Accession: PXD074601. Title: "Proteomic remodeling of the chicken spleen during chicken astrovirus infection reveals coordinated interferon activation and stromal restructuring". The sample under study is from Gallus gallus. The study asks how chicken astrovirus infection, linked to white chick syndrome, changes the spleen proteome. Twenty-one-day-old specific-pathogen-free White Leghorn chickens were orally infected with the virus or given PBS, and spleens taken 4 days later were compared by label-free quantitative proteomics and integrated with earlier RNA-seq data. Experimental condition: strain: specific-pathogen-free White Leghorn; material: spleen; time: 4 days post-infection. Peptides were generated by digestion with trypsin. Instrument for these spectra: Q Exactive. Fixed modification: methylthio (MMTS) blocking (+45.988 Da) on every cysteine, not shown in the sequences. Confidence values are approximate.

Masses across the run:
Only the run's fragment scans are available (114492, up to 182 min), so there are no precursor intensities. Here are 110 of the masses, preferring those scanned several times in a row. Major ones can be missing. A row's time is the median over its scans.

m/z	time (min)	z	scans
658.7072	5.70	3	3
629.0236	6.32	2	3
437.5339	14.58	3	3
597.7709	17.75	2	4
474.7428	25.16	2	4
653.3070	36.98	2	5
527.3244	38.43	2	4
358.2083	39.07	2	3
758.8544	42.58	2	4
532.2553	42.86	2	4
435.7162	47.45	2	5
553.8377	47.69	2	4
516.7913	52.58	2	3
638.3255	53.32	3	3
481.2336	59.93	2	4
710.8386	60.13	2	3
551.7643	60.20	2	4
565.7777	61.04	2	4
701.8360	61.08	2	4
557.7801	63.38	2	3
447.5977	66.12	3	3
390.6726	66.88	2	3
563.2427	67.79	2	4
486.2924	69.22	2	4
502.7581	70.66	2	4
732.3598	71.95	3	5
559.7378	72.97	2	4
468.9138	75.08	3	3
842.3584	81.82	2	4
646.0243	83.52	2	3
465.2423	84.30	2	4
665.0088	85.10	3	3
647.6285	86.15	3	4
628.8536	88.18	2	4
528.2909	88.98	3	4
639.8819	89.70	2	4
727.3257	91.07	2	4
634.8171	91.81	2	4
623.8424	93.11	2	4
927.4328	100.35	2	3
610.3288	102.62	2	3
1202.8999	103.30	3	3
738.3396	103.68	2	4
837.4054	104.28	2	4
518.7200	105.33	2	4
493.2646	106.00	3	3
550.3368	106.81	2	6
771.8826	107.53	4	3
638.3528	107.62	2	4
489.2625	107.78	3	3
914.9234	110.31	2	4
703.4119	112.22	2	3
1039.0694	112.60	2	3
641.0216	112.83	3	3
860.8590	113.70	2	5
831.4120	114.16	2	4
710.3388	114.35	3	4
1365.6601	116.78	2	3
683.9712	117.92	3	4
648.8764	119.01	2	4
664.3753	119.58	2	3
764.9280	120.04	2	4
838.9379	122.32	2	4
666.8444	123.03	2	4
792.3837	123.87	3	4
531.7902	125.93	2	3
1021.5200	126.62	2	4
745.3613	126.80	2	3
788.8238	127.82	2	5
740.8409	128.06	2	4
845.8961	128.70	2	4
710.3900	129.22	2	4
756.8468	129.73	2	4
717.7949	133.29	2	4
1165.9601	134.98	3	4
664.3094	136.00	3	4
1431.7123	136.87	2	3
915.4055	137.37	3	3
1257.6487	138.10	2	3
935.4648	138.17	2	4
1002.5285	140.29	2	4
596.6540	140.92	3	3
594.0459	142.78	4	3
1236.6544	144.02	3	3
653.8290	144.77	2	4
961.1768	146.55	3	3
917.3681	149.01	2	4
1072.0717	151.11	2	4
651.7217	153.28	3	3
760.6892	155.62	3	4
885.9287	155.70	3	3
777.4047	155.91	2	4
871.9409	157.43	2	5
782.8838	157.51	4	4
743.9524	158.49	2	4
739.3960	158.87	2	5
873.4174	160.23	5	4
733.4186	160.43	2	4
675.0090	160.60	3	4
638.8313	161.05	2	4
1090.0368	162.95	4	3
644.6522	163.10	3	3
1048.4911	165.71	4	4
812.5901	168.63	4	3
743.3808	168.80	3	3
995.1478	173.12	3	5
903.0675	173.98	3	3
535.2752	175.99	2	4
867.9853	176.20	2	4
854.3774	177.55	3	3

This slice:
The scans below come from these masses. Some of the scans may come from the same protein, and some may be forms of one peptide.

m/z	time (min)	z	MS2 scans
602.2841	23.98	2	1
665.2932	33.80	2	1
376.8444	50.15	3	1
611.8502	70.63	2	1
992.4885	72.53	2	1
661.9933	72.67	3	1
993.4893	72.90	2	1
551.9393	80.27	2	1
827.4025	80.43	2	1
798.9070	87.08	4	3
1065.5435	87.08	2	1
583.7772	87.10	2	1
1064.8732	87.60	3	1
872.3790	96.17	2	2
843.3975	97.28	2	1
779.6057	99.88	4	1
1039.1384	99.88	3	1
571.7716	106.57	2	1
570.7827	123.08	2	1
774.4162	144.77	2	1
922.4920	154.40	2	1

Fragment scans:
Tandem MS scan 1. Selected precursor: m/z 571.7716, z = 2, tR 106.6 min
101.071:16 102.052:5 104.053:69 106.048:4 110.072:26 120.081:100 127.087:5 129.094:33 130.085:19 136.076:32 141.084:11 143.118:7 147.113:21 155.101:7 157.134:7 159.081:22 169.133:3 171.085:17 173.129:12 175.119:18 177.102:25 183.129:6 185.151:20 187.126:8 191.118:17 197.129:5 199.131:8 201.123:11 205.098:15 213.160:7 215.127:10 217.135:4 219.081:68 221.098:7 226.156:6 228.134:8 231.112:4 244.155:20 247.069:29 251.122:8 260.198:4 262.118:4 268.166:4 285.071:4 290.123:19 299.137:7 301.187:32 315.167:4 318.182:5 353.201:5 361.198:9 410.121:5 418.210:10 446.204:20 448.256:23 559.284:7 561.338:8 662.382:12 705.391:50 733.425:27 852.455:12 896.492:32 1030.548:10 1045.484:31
Interpreted peaks:
147.113	y1
301.187	y3
448.256	y4
561.338	y5
662.382	y6
733.425	y7
896.492	y8
1045.484	y9
410.121	b3
130.085	y1-17
226.156	y2-18
318.182	internal-LFG
120.081	imm F
136.076	imm Y
Candidates:
  PCYATLFGPK [99%]

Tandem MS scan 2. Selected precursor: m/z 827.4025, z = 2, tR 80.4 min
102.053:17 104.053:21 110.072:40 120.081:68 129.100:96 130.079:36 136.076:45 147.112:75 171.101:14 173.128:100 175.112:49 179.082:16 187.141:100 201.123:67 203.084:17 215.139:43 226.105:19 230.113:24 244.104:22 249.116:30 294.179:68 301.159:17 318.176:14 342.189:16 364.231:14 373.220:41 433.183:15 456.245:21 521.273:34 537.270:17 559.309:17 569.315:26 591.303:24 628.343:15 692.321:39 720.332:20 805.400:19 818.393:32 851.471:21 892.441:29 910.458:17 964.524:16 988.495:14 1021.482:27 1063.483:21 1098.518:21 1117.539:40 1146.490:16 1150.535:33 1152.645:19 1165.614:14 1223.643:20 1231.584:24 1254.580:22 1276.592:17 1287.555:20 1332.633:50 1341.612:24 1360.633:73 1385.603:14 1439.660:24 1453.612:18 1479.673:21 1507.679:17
Interpreted peaks:
147.112	y1
294.179	y2
537.270	y4
1063.483	y8
1276.592	y10
1439.660	y11
720.332	y11^2+
215.139	b2
988.495	b8
1117.539	b9
1231.584	b10
1360.633	b11
1507.679	b12
187.141	a2
1332.633	a11
818.393	parent-18^2+
102.053	imm E
120.081	imm F
136.076	imm Y
Candidates:
  TLYGRPNWENEFK [99%]

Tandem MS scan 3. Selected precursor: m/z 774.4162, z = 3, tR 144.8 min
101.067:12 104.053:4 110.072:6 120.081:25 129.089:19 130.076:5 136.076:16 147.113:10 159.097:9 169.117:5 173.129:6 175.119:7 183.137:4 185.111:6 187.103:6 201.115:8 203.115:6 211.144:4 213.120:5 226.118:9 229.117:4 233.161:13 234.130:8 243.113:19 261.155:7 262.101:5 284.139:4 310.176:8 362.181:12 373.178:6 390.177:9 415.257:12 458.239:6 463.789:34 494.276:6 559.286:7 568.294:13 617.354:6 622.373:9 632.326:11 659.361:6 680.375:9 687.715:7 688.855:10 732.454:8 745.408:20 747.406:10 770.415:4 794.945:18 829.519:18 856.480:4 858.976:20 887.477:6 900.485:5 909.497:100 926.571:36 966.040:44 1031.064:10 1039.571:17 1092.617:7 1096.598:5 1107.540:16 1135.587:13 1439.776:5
Interpreted peaks:
175.119	y1
680.375	y6
1107.540	y11
632.326	y12^2+
745.408	y14^2+
794.945	y15^2+
858.976	y16^2+
909.497	y17^2+
966.040	y18^2+
1039.571	y19^2+
1096.598	y20^2+
243.113	b3
390.177	b4
900.485	y17-18^2+
1031.064	y19-17^2+
362.181	a4
226.118	internal-PGA
229.117	internal-DL
120.081	imm F
Candidates:
  GANFITQVLLRPGASDLTGSFR with an M+1 precursor [99%]

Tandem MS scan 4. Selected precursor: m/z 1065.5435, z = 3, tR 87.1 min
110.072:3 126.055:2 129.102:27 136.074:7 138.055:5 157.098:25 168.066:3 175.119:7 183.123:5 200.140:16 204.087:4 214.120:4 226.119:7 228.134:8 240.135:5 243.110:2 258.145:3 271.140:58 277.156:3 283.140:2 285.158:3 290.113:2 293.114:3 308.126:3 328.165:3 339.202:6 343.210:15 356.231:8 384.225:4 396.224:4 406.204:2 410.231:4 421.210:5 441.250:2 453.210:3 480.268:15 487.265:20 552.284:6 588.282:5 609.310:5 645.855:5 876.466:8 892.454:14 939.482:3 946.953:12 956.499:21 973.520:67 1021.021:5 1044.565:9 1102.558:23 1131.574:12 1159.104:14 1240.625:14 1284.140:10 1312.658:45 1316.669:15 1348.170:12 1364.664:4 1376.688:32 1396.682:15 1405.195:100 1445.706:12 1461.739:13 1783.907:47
Interpreted peaks:
175.119	y1
343.210	y3
480.268	y4
609.310	y5
410.231	y7^2+
876.466	y8
973.520	y9
487.265	y9^2+
1044.565	y10
1131.574	y11
1316.669	y13
1445.706	y14
1783.907	y17
892.454	y17^2+
956.499	y18^2+
1021.021	y19^2+
1102.558	y20^2+
1159.104	y21^2+
1240.625	y22^2+
1284.140	y23^2+
1312.658	y24^2+
1348.170	y25^2+
1376.688	y26^2+
1405.195	y27^2+
1461.739	y28^2+
157.098	b2
271.140	b3
384.225	b4
441.250	b5
1396.682	y27-17^2+
552.284	b7-17
129.102	a2
356.231	a4
200.140	internal-NI-28
214.120	internal-VN
226.119	internal-PQ
228.134	internal-NI
240.135	internal-EK-18
243.110	internal-GGAG
258.145	internal-EK
277.156	internal-YI
285.158	internal-NIG
290.113	internal-GSY-18
293.114	internal-YE
308.126	internal-GSY
339.202	internal-PQI
421.210	internal-YEK
110.072	imm H
136.074	imm Y
Candidates:
  GVNIGGAGSYIYEKPQIEGQSAPGPIEHPAR with an M+2 precursor [99%]

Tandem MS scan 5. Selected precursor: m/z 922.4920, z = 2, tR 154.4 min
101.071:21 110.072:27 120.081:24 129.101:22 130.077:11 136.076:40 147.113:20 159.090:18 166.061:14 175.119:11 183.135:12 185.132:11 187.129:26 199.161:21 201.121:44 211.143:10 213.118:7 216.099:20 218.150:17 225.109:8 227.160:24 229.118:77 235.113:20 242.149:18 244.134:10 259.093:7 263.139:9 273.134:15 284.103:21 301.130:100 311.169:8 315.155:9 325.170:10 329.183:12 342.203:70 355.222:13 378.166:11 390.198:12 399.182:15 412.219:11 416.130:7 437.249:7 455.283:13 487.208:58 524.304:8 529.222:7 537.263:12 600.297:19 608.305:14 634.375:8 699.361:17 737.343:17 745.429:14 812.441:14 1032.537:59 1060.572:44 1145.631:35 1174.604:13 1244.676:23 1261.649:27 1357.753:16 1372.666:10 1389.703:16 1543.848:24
Interpreted peaks:
147.113	y1
634.375	y6
1032.537	y9
1145.631	y10
1244.676	y11
1543.848	y13
301.130	b2
487.208	b3
600.297	b4
699.361	b5
812.441	b6
129.101	y1-18
273.134	a2
110.072	imm H
136.076	imm Y
159.090	imm W
Candidates:
  YHWLVLPWDSISSLK [99%]

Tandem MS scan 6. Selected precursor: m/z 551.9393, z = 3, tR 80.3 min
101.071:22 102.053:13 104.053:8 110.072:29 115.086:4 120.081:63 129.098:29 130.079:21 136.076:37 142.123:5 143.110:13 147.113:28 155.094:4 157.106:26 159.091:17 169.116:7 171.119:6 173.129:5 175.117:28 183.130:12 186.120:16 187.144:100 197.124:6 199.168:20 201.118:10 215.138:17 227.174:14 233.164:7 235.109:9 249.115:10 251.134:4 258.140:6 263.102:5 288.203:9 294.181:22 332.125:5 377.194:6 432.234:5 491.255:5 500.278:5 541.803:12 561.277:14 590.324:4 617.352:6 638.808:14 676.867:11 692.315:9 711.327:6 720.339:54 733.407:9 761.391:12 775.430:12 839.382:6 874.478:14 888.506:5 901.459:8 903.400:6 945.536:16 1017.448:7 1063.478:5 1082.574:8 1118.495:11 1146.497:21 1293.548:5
Same neutral mass as scan 2, at another charge and at about the same time. Shared peaks include that scan's b2, y1, y2, y8 and y11^2+.
Interpreted peaks:
147.113	y1
294.181	y2
1063.478	y8
638.808	y10^2+
720.339	y11^2+
215.138	b2
711.327	y11-18^2+
187.144	a2
377.194	internal-YGR
120.081	imm F
136.076	imm Y
159.091	imm W
Candidates:
  TLYGRPNWENEFK [90%]

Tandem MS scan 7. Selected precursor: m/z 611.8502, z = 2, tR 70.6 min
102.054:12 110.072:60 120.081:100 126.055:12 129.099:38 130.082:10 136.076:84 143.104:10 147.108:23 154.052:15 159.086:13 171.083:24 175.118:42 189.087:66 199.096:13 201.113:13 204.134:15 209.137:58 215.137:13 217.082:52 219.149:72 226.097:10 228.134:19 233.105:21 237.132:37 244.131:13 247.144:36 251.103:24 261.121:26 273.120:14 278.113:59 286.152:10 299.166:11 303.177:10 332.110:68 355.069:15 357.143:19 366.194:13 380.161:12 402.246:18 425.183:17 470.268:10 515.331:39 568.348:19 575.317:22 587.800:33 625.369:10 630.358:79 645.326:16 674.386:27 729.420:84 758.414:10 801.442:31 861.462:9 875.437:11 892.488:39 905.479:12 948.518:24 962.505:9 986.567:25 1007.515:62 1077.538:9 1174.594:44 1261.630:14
Interpreted peaks:
204.134	y2
568.348	y6
625.369	y7
986.567	y10
237.132	b2
366.194	b3-18
209.137	a2
110.072	imm H
120.081	imm F
Candidates:
  HVFLTGPPGIGK [90%]
Probable co-eluting peptide: SEDYVDIVQR [z=2] - y1 175.118, b2 217.082, y2 303.177, b3 332.110, y3 402.246, y4 515.331, y5 630.358, y7 892.488, y8 1007.515

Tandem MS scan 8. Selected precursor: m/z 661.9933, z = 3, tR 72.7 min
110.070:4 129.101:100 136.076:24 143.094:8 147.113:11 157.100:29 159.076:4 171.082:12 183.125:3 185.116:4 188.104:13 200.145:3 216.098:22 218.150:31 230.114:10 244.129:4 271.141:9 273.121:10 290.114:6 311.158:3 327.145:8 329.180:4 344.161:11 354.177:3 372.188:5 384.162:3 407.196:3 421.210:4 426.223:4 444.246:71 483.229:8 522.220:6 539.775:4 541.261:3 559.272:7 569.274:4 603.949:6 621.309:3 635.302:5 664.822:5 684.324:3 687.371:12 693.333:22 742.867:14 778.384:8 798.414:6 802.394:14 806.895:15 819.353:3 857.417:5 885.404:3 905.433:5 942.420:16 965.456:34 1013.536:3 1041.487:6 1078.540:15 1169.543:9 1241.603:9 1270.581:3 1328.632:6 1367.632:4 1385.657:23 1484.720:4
Interpreted peaks:
147.113	y1
218.150	y2
444.246	y4
559.272	y5
687.371	y6
802.394	y7
965.456	y8
483.229	y8^2+
1078.540	y9
539.775	y9^2+
1241.603	y10
621.309	y10^2+
1328.632	y11
664.822	y11^2+
1385.657	y12
693.333	y12^2+
1484.720	y13
742.867	y13^2+
778.384	y14^2+
806.895	y15^2+
857.417	y16^2+
271.141	b3
372.188	b4
329.180	y3-18
541.261	y5-18
684.324	y12-18^2+
905.433	y17-18^2+
354.177	b4-18
129.101	a2
159.076	internal-TG
188.104	internal-NT-28
216.098	internal-NT
230.114	internal-TGA
244.129	internal-DK
273.121	internal-NTG
407.196	internal-YDK
421.210	internal-GSYI
522.220	internal-YDKD
136.076	imm Y
Candidates:
  GVNTGAVGSYIYDKDPEAK [99%]

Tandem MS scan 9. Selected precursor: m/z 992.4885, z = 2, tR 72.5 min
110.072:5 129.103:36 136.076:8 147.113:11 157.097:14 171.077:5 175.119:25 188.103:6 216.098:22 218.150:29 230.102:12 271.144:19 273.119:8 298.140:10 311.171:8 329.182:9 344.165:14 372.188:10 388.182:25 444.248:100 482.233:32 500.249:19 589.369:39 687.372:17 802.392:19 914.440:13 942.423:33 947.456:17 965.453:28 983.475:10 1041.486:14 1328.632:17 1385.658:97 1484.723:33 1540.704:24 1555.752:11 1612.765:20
The same neutral mass as scan 8, at another charge and at about the same time. Shared peaks include that scan's y2, y4, y6, y7, y8, y11, y12 and y13.
Interpreted peaks:
147.113	y1
218.150	y2
444.248	y4
687.372	y6
802.392	y7
965.453	y8
1328.632	y11
1385.658	y12
1484.723	y13
1555.752	y14
1612.765	y15
914.440	y17^2+
157.097	b2
271.144	b3
372.188	b4
500.249	b6
1540.704	b15
329.182	y3-18
947.456	y8-18
482.233	b6-18
129.103	a2
983.475	parent-18^2+
188.103	internal-NT-28
216.098	internal-NT
273.119	internal-NTG
298.140	internal-PEA
136.076	imm Y
Candidates:
  GVNTGAVGSYIYDKDPEAK [99%]

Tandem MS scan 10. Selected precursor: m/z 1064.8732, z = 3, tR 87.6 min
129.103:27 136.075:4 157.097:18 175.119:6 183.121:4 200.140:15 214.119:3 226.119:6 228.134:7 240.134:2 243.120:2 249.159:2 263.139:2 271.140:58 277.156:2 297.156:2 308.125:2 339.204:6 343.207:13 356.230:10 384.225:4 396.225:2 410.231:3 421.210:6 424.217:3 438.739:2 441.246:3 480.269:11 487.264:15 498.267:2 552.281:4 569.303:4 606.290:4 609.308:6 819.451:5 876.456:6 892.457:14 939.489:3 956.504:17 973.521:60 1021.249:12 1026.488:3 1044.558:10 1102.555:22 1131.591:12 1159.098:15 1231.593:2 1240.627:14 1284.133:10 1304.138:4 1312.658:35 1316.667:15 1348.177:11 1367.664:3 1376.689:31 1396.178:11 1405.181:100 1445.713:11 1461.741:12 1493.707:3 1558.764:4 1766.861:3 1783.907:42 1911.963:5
Interpreted peaks:
175.119	y1
343.207	y3
480.269	y4
609.308	y5
819.451	y7
410.231	y7^2+
438.739	y8^2+
973.521	y9
487.264	y9^2+
1044.558	y10
1131.591	y11
1316.667	y13
1445.713	y14
1783.907	y17
892.457	y17^2+
956.504	y18^2+
1102.555	y20^2+
1240.627	y22^2+
1312.658	y24^2+
1348.177	y25^2+
1376.689	y26^2+
1461.741	y28^2+
157.097	b2
271.140	b3
384.225	b4
441.246	b5
498.267	b6
569.303	b7
1304.138	y24-17^2+
424.217	b5-17
552.281	b7-17
129.103	a2
356.230	a4
200.140	internal-NI-28
214.119	internal-VN
226.119	internal-PQ
228.134	internal-NI
249.159	internal-YI-28
277.156	internal-YI
308.125	internal-GSY
339.204	internal-PQI
421.210	internal-YEK
136.075	imm Y
Candidates:
  GVNIGGAGSYIYEKPQIEGQSAPGPIEHPAR [99%]

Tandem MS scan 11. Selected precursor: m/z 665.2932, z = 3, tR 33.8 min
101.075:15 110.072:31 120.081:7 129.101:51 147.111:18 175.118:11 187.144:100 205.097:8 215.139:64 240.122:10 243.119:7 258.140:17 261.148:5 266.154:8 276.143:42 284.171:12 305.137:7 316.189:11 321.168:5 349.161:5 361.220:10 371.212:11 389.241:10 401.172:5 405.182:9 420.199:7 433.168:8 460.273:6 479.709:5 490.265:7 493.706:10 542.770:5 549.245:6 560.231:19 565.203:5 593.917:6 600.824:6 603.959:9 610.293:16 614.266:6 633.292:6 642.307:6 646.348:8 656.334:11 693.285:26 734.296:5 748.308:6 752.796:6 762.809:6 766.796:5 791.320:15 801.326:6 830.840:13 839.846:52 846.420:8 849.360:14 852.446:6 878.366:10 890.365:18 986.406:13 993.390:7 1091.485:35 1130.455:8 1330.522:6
Interpreted peaks:
147.111	y1
284.171	y2
433.168	y3
693.285	y5
878.366	y7
993.390	y8
1130.455	y9
1330.522	y11
734.296	y12^2+
762.809	y13^2+
791.320	y14^2+
839.846	y15^2+
560.231	y15^3+
890.365	y16^2+
593.917	y16^3+
215.139	b2
316.189	b3
129.101	y1-18
830.840	y15-18^2+
846.420	b9-18
187.144	a2
349.161	internal-PGGH
420.199	internal-PGGHA
549.245	internal-PGGHAE
110.072	imm H
Candidates:
  TLTPGGHAEHDGQPYCHK [99%]

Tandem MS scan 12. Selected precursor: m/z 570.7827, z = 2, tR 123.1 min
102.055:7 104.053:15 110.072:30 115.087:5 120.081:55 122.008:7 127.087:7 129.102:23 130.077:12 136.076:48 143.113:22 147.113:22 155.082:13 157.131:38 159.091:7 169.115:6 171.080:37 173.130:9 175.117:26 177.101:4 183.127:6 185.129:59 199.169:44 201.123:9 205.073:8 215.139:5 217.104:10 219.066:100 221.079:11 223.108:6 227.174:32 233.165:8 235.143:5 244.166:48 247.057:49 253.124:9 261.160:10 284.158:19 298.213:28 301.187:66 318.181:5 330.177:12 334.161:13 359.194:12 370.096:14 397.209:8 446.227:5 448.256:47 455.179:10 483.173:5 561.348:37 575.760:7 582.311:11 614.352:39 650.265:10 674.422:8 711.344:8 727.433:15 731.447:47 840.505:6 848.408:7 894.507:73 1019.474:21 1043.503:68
Interpreted peaks:
147.113	y1
244.166	y2
301.187	y3
448.256	y4
674.422	y6
731.447	y7
894.507	y8
1043.503	y9
247.057	b2
129.102	y1-18
284.158	y3-17
127.087	internal-GP-28
155.082	internal-GP
227.174	internal-IL
233.165	internal-LF-28
261.160	internal-LF
318.181	internal-LFG
483.173	internal-CYGI
120.081	imm F
136.076	imm Y
Candidates:
  PCYGILFGPK [99%]

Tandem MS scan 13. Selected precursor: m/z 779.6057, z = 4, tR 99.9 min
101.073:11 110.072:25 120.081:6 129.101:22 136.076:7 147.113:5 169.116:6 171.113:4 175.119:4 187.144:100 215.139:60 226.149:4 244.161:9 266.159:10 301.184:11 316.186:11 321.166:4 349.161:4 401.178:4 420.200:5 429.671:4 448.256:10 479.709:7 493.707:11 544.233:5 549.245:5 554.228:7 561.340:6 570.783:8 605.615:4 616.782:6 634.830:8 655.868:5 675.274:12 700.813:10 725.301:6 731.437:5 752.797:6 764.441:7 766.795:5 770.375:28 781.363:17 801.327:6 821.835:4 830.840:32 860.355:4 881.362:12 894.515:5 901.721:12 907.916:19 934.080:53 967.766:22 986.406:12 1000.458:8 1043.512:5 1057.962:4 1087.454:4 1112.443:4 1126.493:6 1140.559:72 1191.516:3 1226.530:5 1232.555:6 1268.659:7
Compared with scan 11, this peptide measures about 1121.54 Da heavier. The peaks in common include that scan's b2, b3 and y1. Moved by the same mass, divided by the ion's charge: scan 11's y15^3+ to 934.080 (y25^3+ here), y16^3+ to 967.766 (y26^3+ here).
Interpreted peaks:
147.113	y1
301.184	y3
448.256	y4
561.340	y5
731.437	y7
894.515	y8
1043.512	y9
1140.559	y10
570.783	y10^2+
1268.659	y11
634.830	y11^2+
907.916	y15^2+
605.615	y15^3+
1000.458	y17^2+
1057.962	y18^2+
1126.493	y19^2+
1226.530	y21^2+
901.721	y24^3+
934.080	y25^3+
700.813	y25^4+
967.766	y26^3+
215.139	b2
316.186	b3
781.363	b15^2+
129.101	y1-18
187.144	a2
171.113	internal-GI
266.159	internal-HK
349.161	internal-PGGH
420.200	internal-PGGHA
549.245	internal-PGGHAE
675.274	internal-PYCHK
110.072	imm H
120.081	imm F
136.076	imm Y
Candidates:
  TLTPGGHAEHDGQPYCHKPCYGILFGPK [99%]

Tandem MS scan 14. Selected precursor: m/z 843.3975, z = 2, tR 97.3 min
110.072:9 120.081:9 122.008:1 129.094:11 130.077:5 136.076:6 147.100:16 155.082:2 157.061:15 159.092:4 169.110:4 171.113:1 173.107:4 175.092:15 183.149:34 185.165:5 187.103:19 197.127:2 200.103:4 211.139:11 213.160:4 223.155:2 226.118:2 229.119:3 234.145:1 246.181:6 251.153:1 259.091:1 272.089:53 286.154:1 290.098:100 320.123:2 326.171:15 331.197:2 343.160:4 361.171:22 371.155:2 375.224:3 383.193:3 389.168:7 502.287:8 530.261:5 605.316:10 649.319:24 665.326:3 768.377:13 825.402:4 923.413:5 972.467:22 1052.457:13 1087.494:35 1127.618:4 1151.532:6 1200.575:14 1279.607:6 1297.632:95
Interpreted peaks:
246.181	y2
375.224	y3
605.316	y5
768.377	y6
972.467	y8
1087.494	y9
1200.575	y10
1297.632	y11
649.319	y11^2+
290.098	b3
389.168	b4
157.061	b2-18
272.089	b3-18
371.155	b4-18
361.171	a4
197.127	internal-VP
229.119	internal-ID
259.091	internal-EE
320.123	internal-DGF
326.171	internal-PID
383.193	internal-PIDG
530.261	internal-PIDGF
120.081	imm F
136.076	imm Y
Candidates:
  SSDVPIDGFYTEEVK [99%]

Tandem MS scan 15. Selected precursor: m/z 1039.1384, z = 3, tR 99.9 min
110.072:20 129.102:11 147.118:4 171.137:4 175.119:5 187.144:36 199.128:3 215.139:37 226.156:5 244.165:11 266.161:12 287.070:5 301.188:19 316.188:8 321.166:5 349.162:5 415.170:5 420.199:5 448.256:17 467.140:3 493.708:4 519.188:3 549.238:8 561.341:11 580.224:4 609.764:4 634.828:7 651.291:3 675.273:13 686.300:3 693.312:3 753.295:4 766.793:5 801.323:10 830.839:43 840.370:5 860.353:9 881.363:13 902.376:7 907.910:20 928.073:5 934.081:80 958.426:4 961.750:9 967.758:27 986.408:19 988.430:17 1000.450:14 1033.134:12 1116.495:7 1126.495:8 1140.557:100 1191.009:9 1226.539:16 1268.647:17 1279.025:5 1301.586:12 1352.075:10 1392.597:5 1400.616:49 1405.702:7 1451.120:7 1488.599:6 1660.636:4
The same neutral mass as scan 13, at another charge and at about the same time. The peaks in common include that scan's y11, y11^2+, y15^2+, y17^2+, y19^2+, y21^2+, y25^3+ and y26^3+.
Interpreted peaks:
244.165	y2
301.188	y3
448.256	y4
561.341	y5
1140.557	y10
1268.647	y11
634.828	y11^2+
1405.702	y12
907.910	y15^2+
1000.450	y17^2+
1126.495	y19^2+
1191.009	y20^2+
1226.539	y21^2+
1352.075	y24^2+
1400.616	y25^2+
934.081	y25^3+
1451.120	y26^2+
967.758	y26^3+
215.139	b2
316.188	b3
1116.495	b11
1301.586	b13
651.291	b13^2+
988.430	b18^2+
129.102	y1-18
226.156	y2-18
187.144	a2
1033.134	parent-18^3+
266.161	internal-HK
349.162	internal-PGGH
420.199	internal-PGGHA
467.140	internal-PCYG
549.238	internal-PGGHAE
580.224	internal-PCYGI
675.273	internal-PYCHK
693.312	internal-PCYGIL
110.072	imm H
Candidates:
  TLTPGGHAEHDGQPYCHKPCYGILFGPK [99%]

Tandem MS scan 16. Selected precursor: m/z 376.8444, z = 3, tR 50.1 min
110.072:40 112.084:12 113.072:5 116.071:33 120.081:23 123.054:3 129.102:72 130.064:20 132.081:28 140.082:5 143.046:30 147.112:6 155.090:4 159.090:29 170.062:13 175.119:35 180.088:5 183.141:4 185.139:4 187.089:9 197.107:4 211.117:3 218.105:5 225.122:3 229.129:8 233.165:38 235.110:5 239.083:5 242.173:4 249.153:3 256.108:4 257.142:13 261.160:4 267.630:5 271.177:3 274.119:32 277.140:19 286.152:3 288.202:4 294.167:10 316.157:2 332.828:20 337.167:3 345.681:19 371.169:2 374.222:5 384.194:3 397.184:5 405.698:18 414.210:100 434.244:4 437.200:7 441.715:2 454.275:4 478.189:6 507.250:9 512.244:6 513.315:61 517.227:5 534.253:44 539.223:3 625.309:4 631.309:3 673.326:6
Interpreted peaks:
175.119	y1
288.202	y2
437.200	y3
534.253	y4
267.630	y4^2+
345.681	y5^2+
414.210	y6^2+
507.250	y7^2+
271.177	y2-17
517.227	y4-17
673.326	y5-17
337.167	y5-17^2+
405.698	y6-17^2+
274.119	a2
371.169	parent-17^3+
294.167	internal-HR
110.072	imm H
159.090	imm W
Candidates:
  DWHRPCLR [99%]

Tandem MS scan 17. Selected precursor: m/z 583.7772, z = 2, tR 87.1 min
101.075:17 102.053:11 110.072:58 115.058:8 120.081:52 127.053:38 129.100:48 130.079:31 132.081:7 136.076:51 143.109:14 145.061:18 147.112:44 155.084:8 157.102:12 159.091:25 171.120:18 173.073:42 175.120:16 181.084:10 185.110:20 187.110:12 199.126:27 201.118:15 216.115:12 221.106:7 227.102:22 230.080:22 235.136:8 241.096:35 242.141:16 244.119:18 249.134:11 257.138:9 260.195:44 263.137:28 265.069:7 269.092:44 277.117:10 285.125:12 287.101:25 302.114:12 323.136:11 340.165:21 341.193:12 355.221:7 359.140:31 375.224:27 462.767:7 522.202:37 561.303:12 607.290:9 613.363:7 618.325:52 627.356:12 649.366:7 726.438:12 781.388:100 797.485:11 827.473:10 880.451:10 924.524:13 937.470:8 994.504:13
Interpreted peaks:
147.112	y1
260.195	y2
375.224	y3
561.303	y4
618.325	y5
781.388	y6
880.451	y7
937.470	y8
994.504	y9
230.080	b3
287.101	b4
269.092	b4-18
145.061	a2
522.202	internal-YGWD
136.076	imm Y
159.091	imm W
Candidates:
  GDGGVYGWDLK [99%]

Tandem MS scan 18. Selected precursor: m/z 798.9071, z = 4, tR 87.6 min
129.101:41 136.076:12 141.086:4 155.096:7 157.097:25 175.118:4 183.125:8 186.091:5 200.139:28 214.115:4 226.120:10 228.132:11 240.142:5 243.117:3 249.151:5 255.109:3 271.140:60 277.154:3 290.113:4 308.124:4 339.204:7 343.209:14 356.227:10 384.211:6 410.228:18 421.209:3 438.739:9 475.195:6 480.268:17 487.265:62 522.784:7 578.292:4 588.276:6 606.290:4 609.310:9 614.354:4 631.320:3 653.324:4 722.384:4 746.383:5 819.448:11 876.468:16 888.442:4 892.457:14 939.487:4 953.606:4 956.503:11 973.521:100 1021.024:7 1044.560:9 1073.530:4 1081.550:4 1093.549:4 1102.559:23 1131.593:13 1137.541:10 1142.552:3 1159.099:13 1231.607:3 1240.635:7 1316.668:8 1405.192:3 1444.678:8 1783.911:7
Same neutral mass as scan 10, at another charge and at about the same time. Shared peaks include scan 10's y10, y11, y13, y17, y17^2+, y18^2+, y20^2+ and y22^2+.
Interpreted peaks:
175.118	y1
343.209	y3
480.268	y4
609.310	y5
819.448	y7
410.228	y7^2+
876.468	y8
438.739	y8^2+
973.521	y9
487.265	y9^2+
1044.560	y10
522.784	y10^2+
1131.593	y11
1316.668	y13
1783.911	y17
892.457	y17^2+
956.503	y18^2+
1021.024	y19^2+
1102.559	y20^2+
1240.635	y22^2+
1405.192	y27^2+
157.097	b2
271.140	b3
1093.549	y20-18^2+
129.101	a2
200.139	internal-NI-28
226.120	internal-PQ
228.132	internal-NI
277.154	internal-YI
290.113	internal-GSY-18
308.124	internal-GSY
339.204	internal-PQI
421.209	internal-YEK
631.320	internal-PGPIEH
653.324	internal-PQIEGQ
136.076	imm Y
Candidates:
  GVNIGGAGSYIYEKPQIEGQSAPGPIEHPAR [99%]

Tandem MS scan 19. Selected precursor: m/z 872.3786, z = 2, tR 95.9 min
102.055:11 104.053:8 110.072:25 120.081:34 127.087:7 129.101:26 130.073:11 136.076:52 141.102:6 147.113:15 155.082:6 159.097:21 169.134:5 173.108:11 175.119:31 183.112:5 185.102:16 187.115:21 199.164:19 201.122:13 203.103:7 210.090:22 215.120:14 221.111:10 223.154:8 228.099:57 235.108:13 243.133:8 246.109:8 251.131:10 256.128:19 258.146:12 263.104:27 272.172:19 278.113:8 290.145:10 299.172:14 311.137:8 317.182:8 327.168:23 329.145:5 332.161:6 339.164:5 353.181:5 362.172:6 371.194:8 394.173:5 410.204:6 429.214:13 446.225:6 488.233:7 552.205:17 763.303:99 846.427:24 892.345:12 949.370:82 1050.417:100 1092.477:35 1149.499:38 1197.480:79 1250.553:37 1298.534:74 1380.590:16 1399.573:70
Interpreted peaks:
175.119	y1
272.172	y2
552.205	y4
763.303	y6
892.345	y7
949.370	y8
1050.417	y9
1197.480	y10
1298.534	y11
1399.573	y12
246.109	b3
446.225	b5
228.099	b3-18
327.168	b4-18
183.112	internal-VT-18
201.122	internal-VT
203.103	internal-TT
102.055	imm E
104.053	imm M
120.081	imm F
Candidates:
  ASSVTTFTGEPNMCPR [99%]

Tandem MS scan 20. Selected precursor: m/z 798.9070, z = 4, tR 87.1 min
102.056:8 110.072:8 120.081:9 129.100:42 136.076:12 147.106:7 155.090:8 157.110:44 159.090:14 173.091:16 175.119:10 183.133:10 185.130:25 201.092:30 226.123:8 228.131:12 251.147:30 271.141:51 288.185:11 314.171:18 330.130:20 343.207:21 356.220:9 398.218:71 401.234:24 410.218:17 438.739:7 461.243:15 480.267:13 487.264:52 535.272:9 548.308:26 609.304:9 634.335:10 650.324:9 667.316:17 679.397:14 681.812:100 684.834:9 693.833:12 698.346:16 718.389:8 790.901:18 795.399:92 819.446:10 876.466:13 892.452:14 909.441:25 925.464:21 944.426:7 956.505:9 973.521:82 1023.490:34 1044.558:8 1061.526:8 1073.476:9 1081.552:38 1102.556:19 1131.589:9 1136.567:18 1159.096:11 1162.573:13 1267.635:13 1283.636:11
Same precursor as scan 18. The peaks in common include that scan's y8^2+, y9, y9^2+, y10, y11, y17^2+, y18^2+ and y20^2+.
Interpreted peaks:
175.119	y1
343.207	y3
480.267	y4
609.304	y5
819.446	y7
876.466	y8
438.739	y8^2+
973.521	y9
487.264	y9^2+
1044.558	y10
1131.589	y11
892.452	y17^2+
956.505	y18^2+
1102.556	y20^2+
271.141	b3
157.110	y1-18
650.324	y13-17^2+
129.100	a2
102.056	imm E
110.072	imm H
136.076	imm Y
Candidates:
  GVNIGGAGSYIYEKPQIEGQSAPGPIEHPAR [90%]

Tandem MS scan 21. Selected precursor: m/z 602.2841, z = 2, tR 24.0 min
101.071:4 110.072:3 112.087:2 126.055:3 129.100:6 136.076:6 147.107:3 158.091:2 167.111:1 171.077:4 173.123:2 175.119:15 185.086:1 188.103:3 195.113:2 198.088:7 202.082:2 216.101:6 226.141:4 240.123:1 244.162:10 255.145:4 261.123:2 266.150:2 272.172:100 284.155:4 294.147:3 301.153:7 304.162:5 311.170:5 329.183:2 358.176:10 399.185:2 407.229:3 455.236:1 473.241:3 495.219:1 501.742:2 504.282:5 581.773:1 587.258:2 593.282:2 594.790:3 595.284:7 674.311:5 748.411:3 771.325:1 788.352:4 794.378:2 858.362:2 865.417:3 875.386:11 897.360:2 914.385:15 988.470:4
Interpreted peaks:
175.119	y1
272.172	y2
674.311	y6
788.352	y7
875.386	y8
988.470	y9
216.101	b2
329.183	b3
158.091	y1-17
255.145	y2-17
771.325	y7-17
858.362	y8-17
198.088	b2-18
311.170	b3-18
399.185	b4-17
914.385	b9-18
101.071	a1
188.103	a2
593.282	parent-18^2+
202.082	internal-SN
112.087	imm R-17
Candidates:
  QSISNSEADPR [99%]

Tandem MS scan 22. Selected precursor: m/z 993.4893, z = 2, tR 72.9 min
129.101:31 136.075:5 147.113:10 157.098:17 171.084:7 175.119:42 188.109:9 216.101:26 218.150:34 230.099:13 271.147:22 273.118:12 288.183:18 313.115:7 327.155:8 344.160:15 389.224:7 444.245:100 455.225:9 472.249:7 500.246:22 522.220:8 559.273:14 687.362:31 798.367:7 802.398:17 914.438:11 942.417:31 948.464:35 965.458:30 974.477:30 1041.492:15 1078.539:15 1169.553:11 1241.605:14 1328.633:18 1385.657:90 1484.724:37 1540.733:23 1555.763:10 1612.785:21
Interpreted peaks:
147.113	y1
218.150	y2
444.245	y4
559.273	y5
687.362	y6
802.398	y7
965.458	y8
1078.539	y9
1241.605	y10
1328.633	y11
1385.657	y12
1484.724	y13
1555.763	y14
1612.785	y15
914.438	y17^2+
157.098	b2
500.246	b6
1540.733	b15
129.101	a2
472.249	a6
273.118	internal-NTG
522.220	internal-YDKD
136.075	imm Y
Candidates:
  GVNTGAVGSYIYDKDPEAK with an M+2 precursor [99%]

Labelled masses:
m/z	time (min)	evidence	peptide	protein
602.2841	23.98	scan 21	QSISNSEADPR	CYBB
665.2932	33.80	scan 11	TLTPGGHAEHDGQPYCHK	CRIP2
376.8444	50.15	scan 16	DWHRPCLR	CRIP2
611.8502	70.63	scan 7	HVFLTGPPGIGK	Nucleoside-triphosphatase (F1NN66)
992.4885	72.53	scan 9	GVNTGAVGSYIYDKDPEAK	CRIP2
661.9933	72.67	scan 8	GVNTGAVGSYIYDKDPEAK	CRIP2
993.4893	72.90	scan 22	GVNTGAVGSYIYDKDPEAK with an M+2 precursor	CRIP2
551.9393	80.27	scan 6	TLYGRPNWENEFK	CYBB
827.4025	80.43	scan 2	TLYGRPNWENEFK	CYBB
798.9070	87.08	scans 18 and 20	GVNIGGAGSYIYEKPQIEGQSAPGPIEHPAR	CRIP2
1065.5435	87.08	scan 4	GVNIGGAGSYIYEKPQIEGQSAPGPIEHPAR with an M+2 precursor	CRIP2
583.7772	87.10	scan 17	GDGGVYGWDLK	DPM1
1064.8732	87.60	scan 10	GVNIGGAGSYIYEKPQIEGQSAPGPIEHPAR	CRIP2
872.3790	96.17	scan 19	ASSVTTFTGEPNMCPR	CRIP2
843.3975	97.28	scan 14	SSDVPIDGFYTEEVK	Nucleoside-triphosphatase (F1NN66)
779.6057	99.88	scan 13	TLTPGGHAEHDGQPYCHKPCYGILFGPK	CRIP2
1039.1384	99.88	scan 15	TLTPGGHAEHDGQPYCHKPCYGILFGPK	CRIP2
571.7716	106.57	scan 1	PCYATLFGPK	CRIP2
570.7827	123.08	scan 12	PCYGILFGPK	CRIP2
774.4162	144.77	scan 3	GANFITQVLLRPGASDLTGSFR with an M+1 precursor	DPM1
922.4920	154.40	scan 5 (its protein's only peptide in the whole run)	YHWLVLPWDSISSLK	APTX (rests on one peptide)

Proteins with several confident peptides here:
- Scans 1, 4, 8, 9, 10, 11, 12, 13, 15, 16, 18, 19, 20 and 22: 8 peptides of Cysteine-rich protein 2 (CRIP2, A0A8V0YI95). These scans cover residues 88-128, 145-160, 177-184 and 191-237 of its 240 residues.
- Scans 2, 6 and 21: 2 peptides of NADPH oxidase 2 (CYBB, A0A8V0X3X3). These scans cover residues 518-530 and 558-568 of its 579 residues.
- Scans 3 and 17: 2 peptides of Dolichol-phosphate mannosyltransferase subunit 1 (DPM1, E1C4N5). These scans cover residues 132-142 and 149-170 of its 242 residues.
- Scans 7 and 14: 2 peptides of Nucleoside-triphosphatase (F1NN66). These scans cover residues 4-15 and 28-42 of its 190 residues.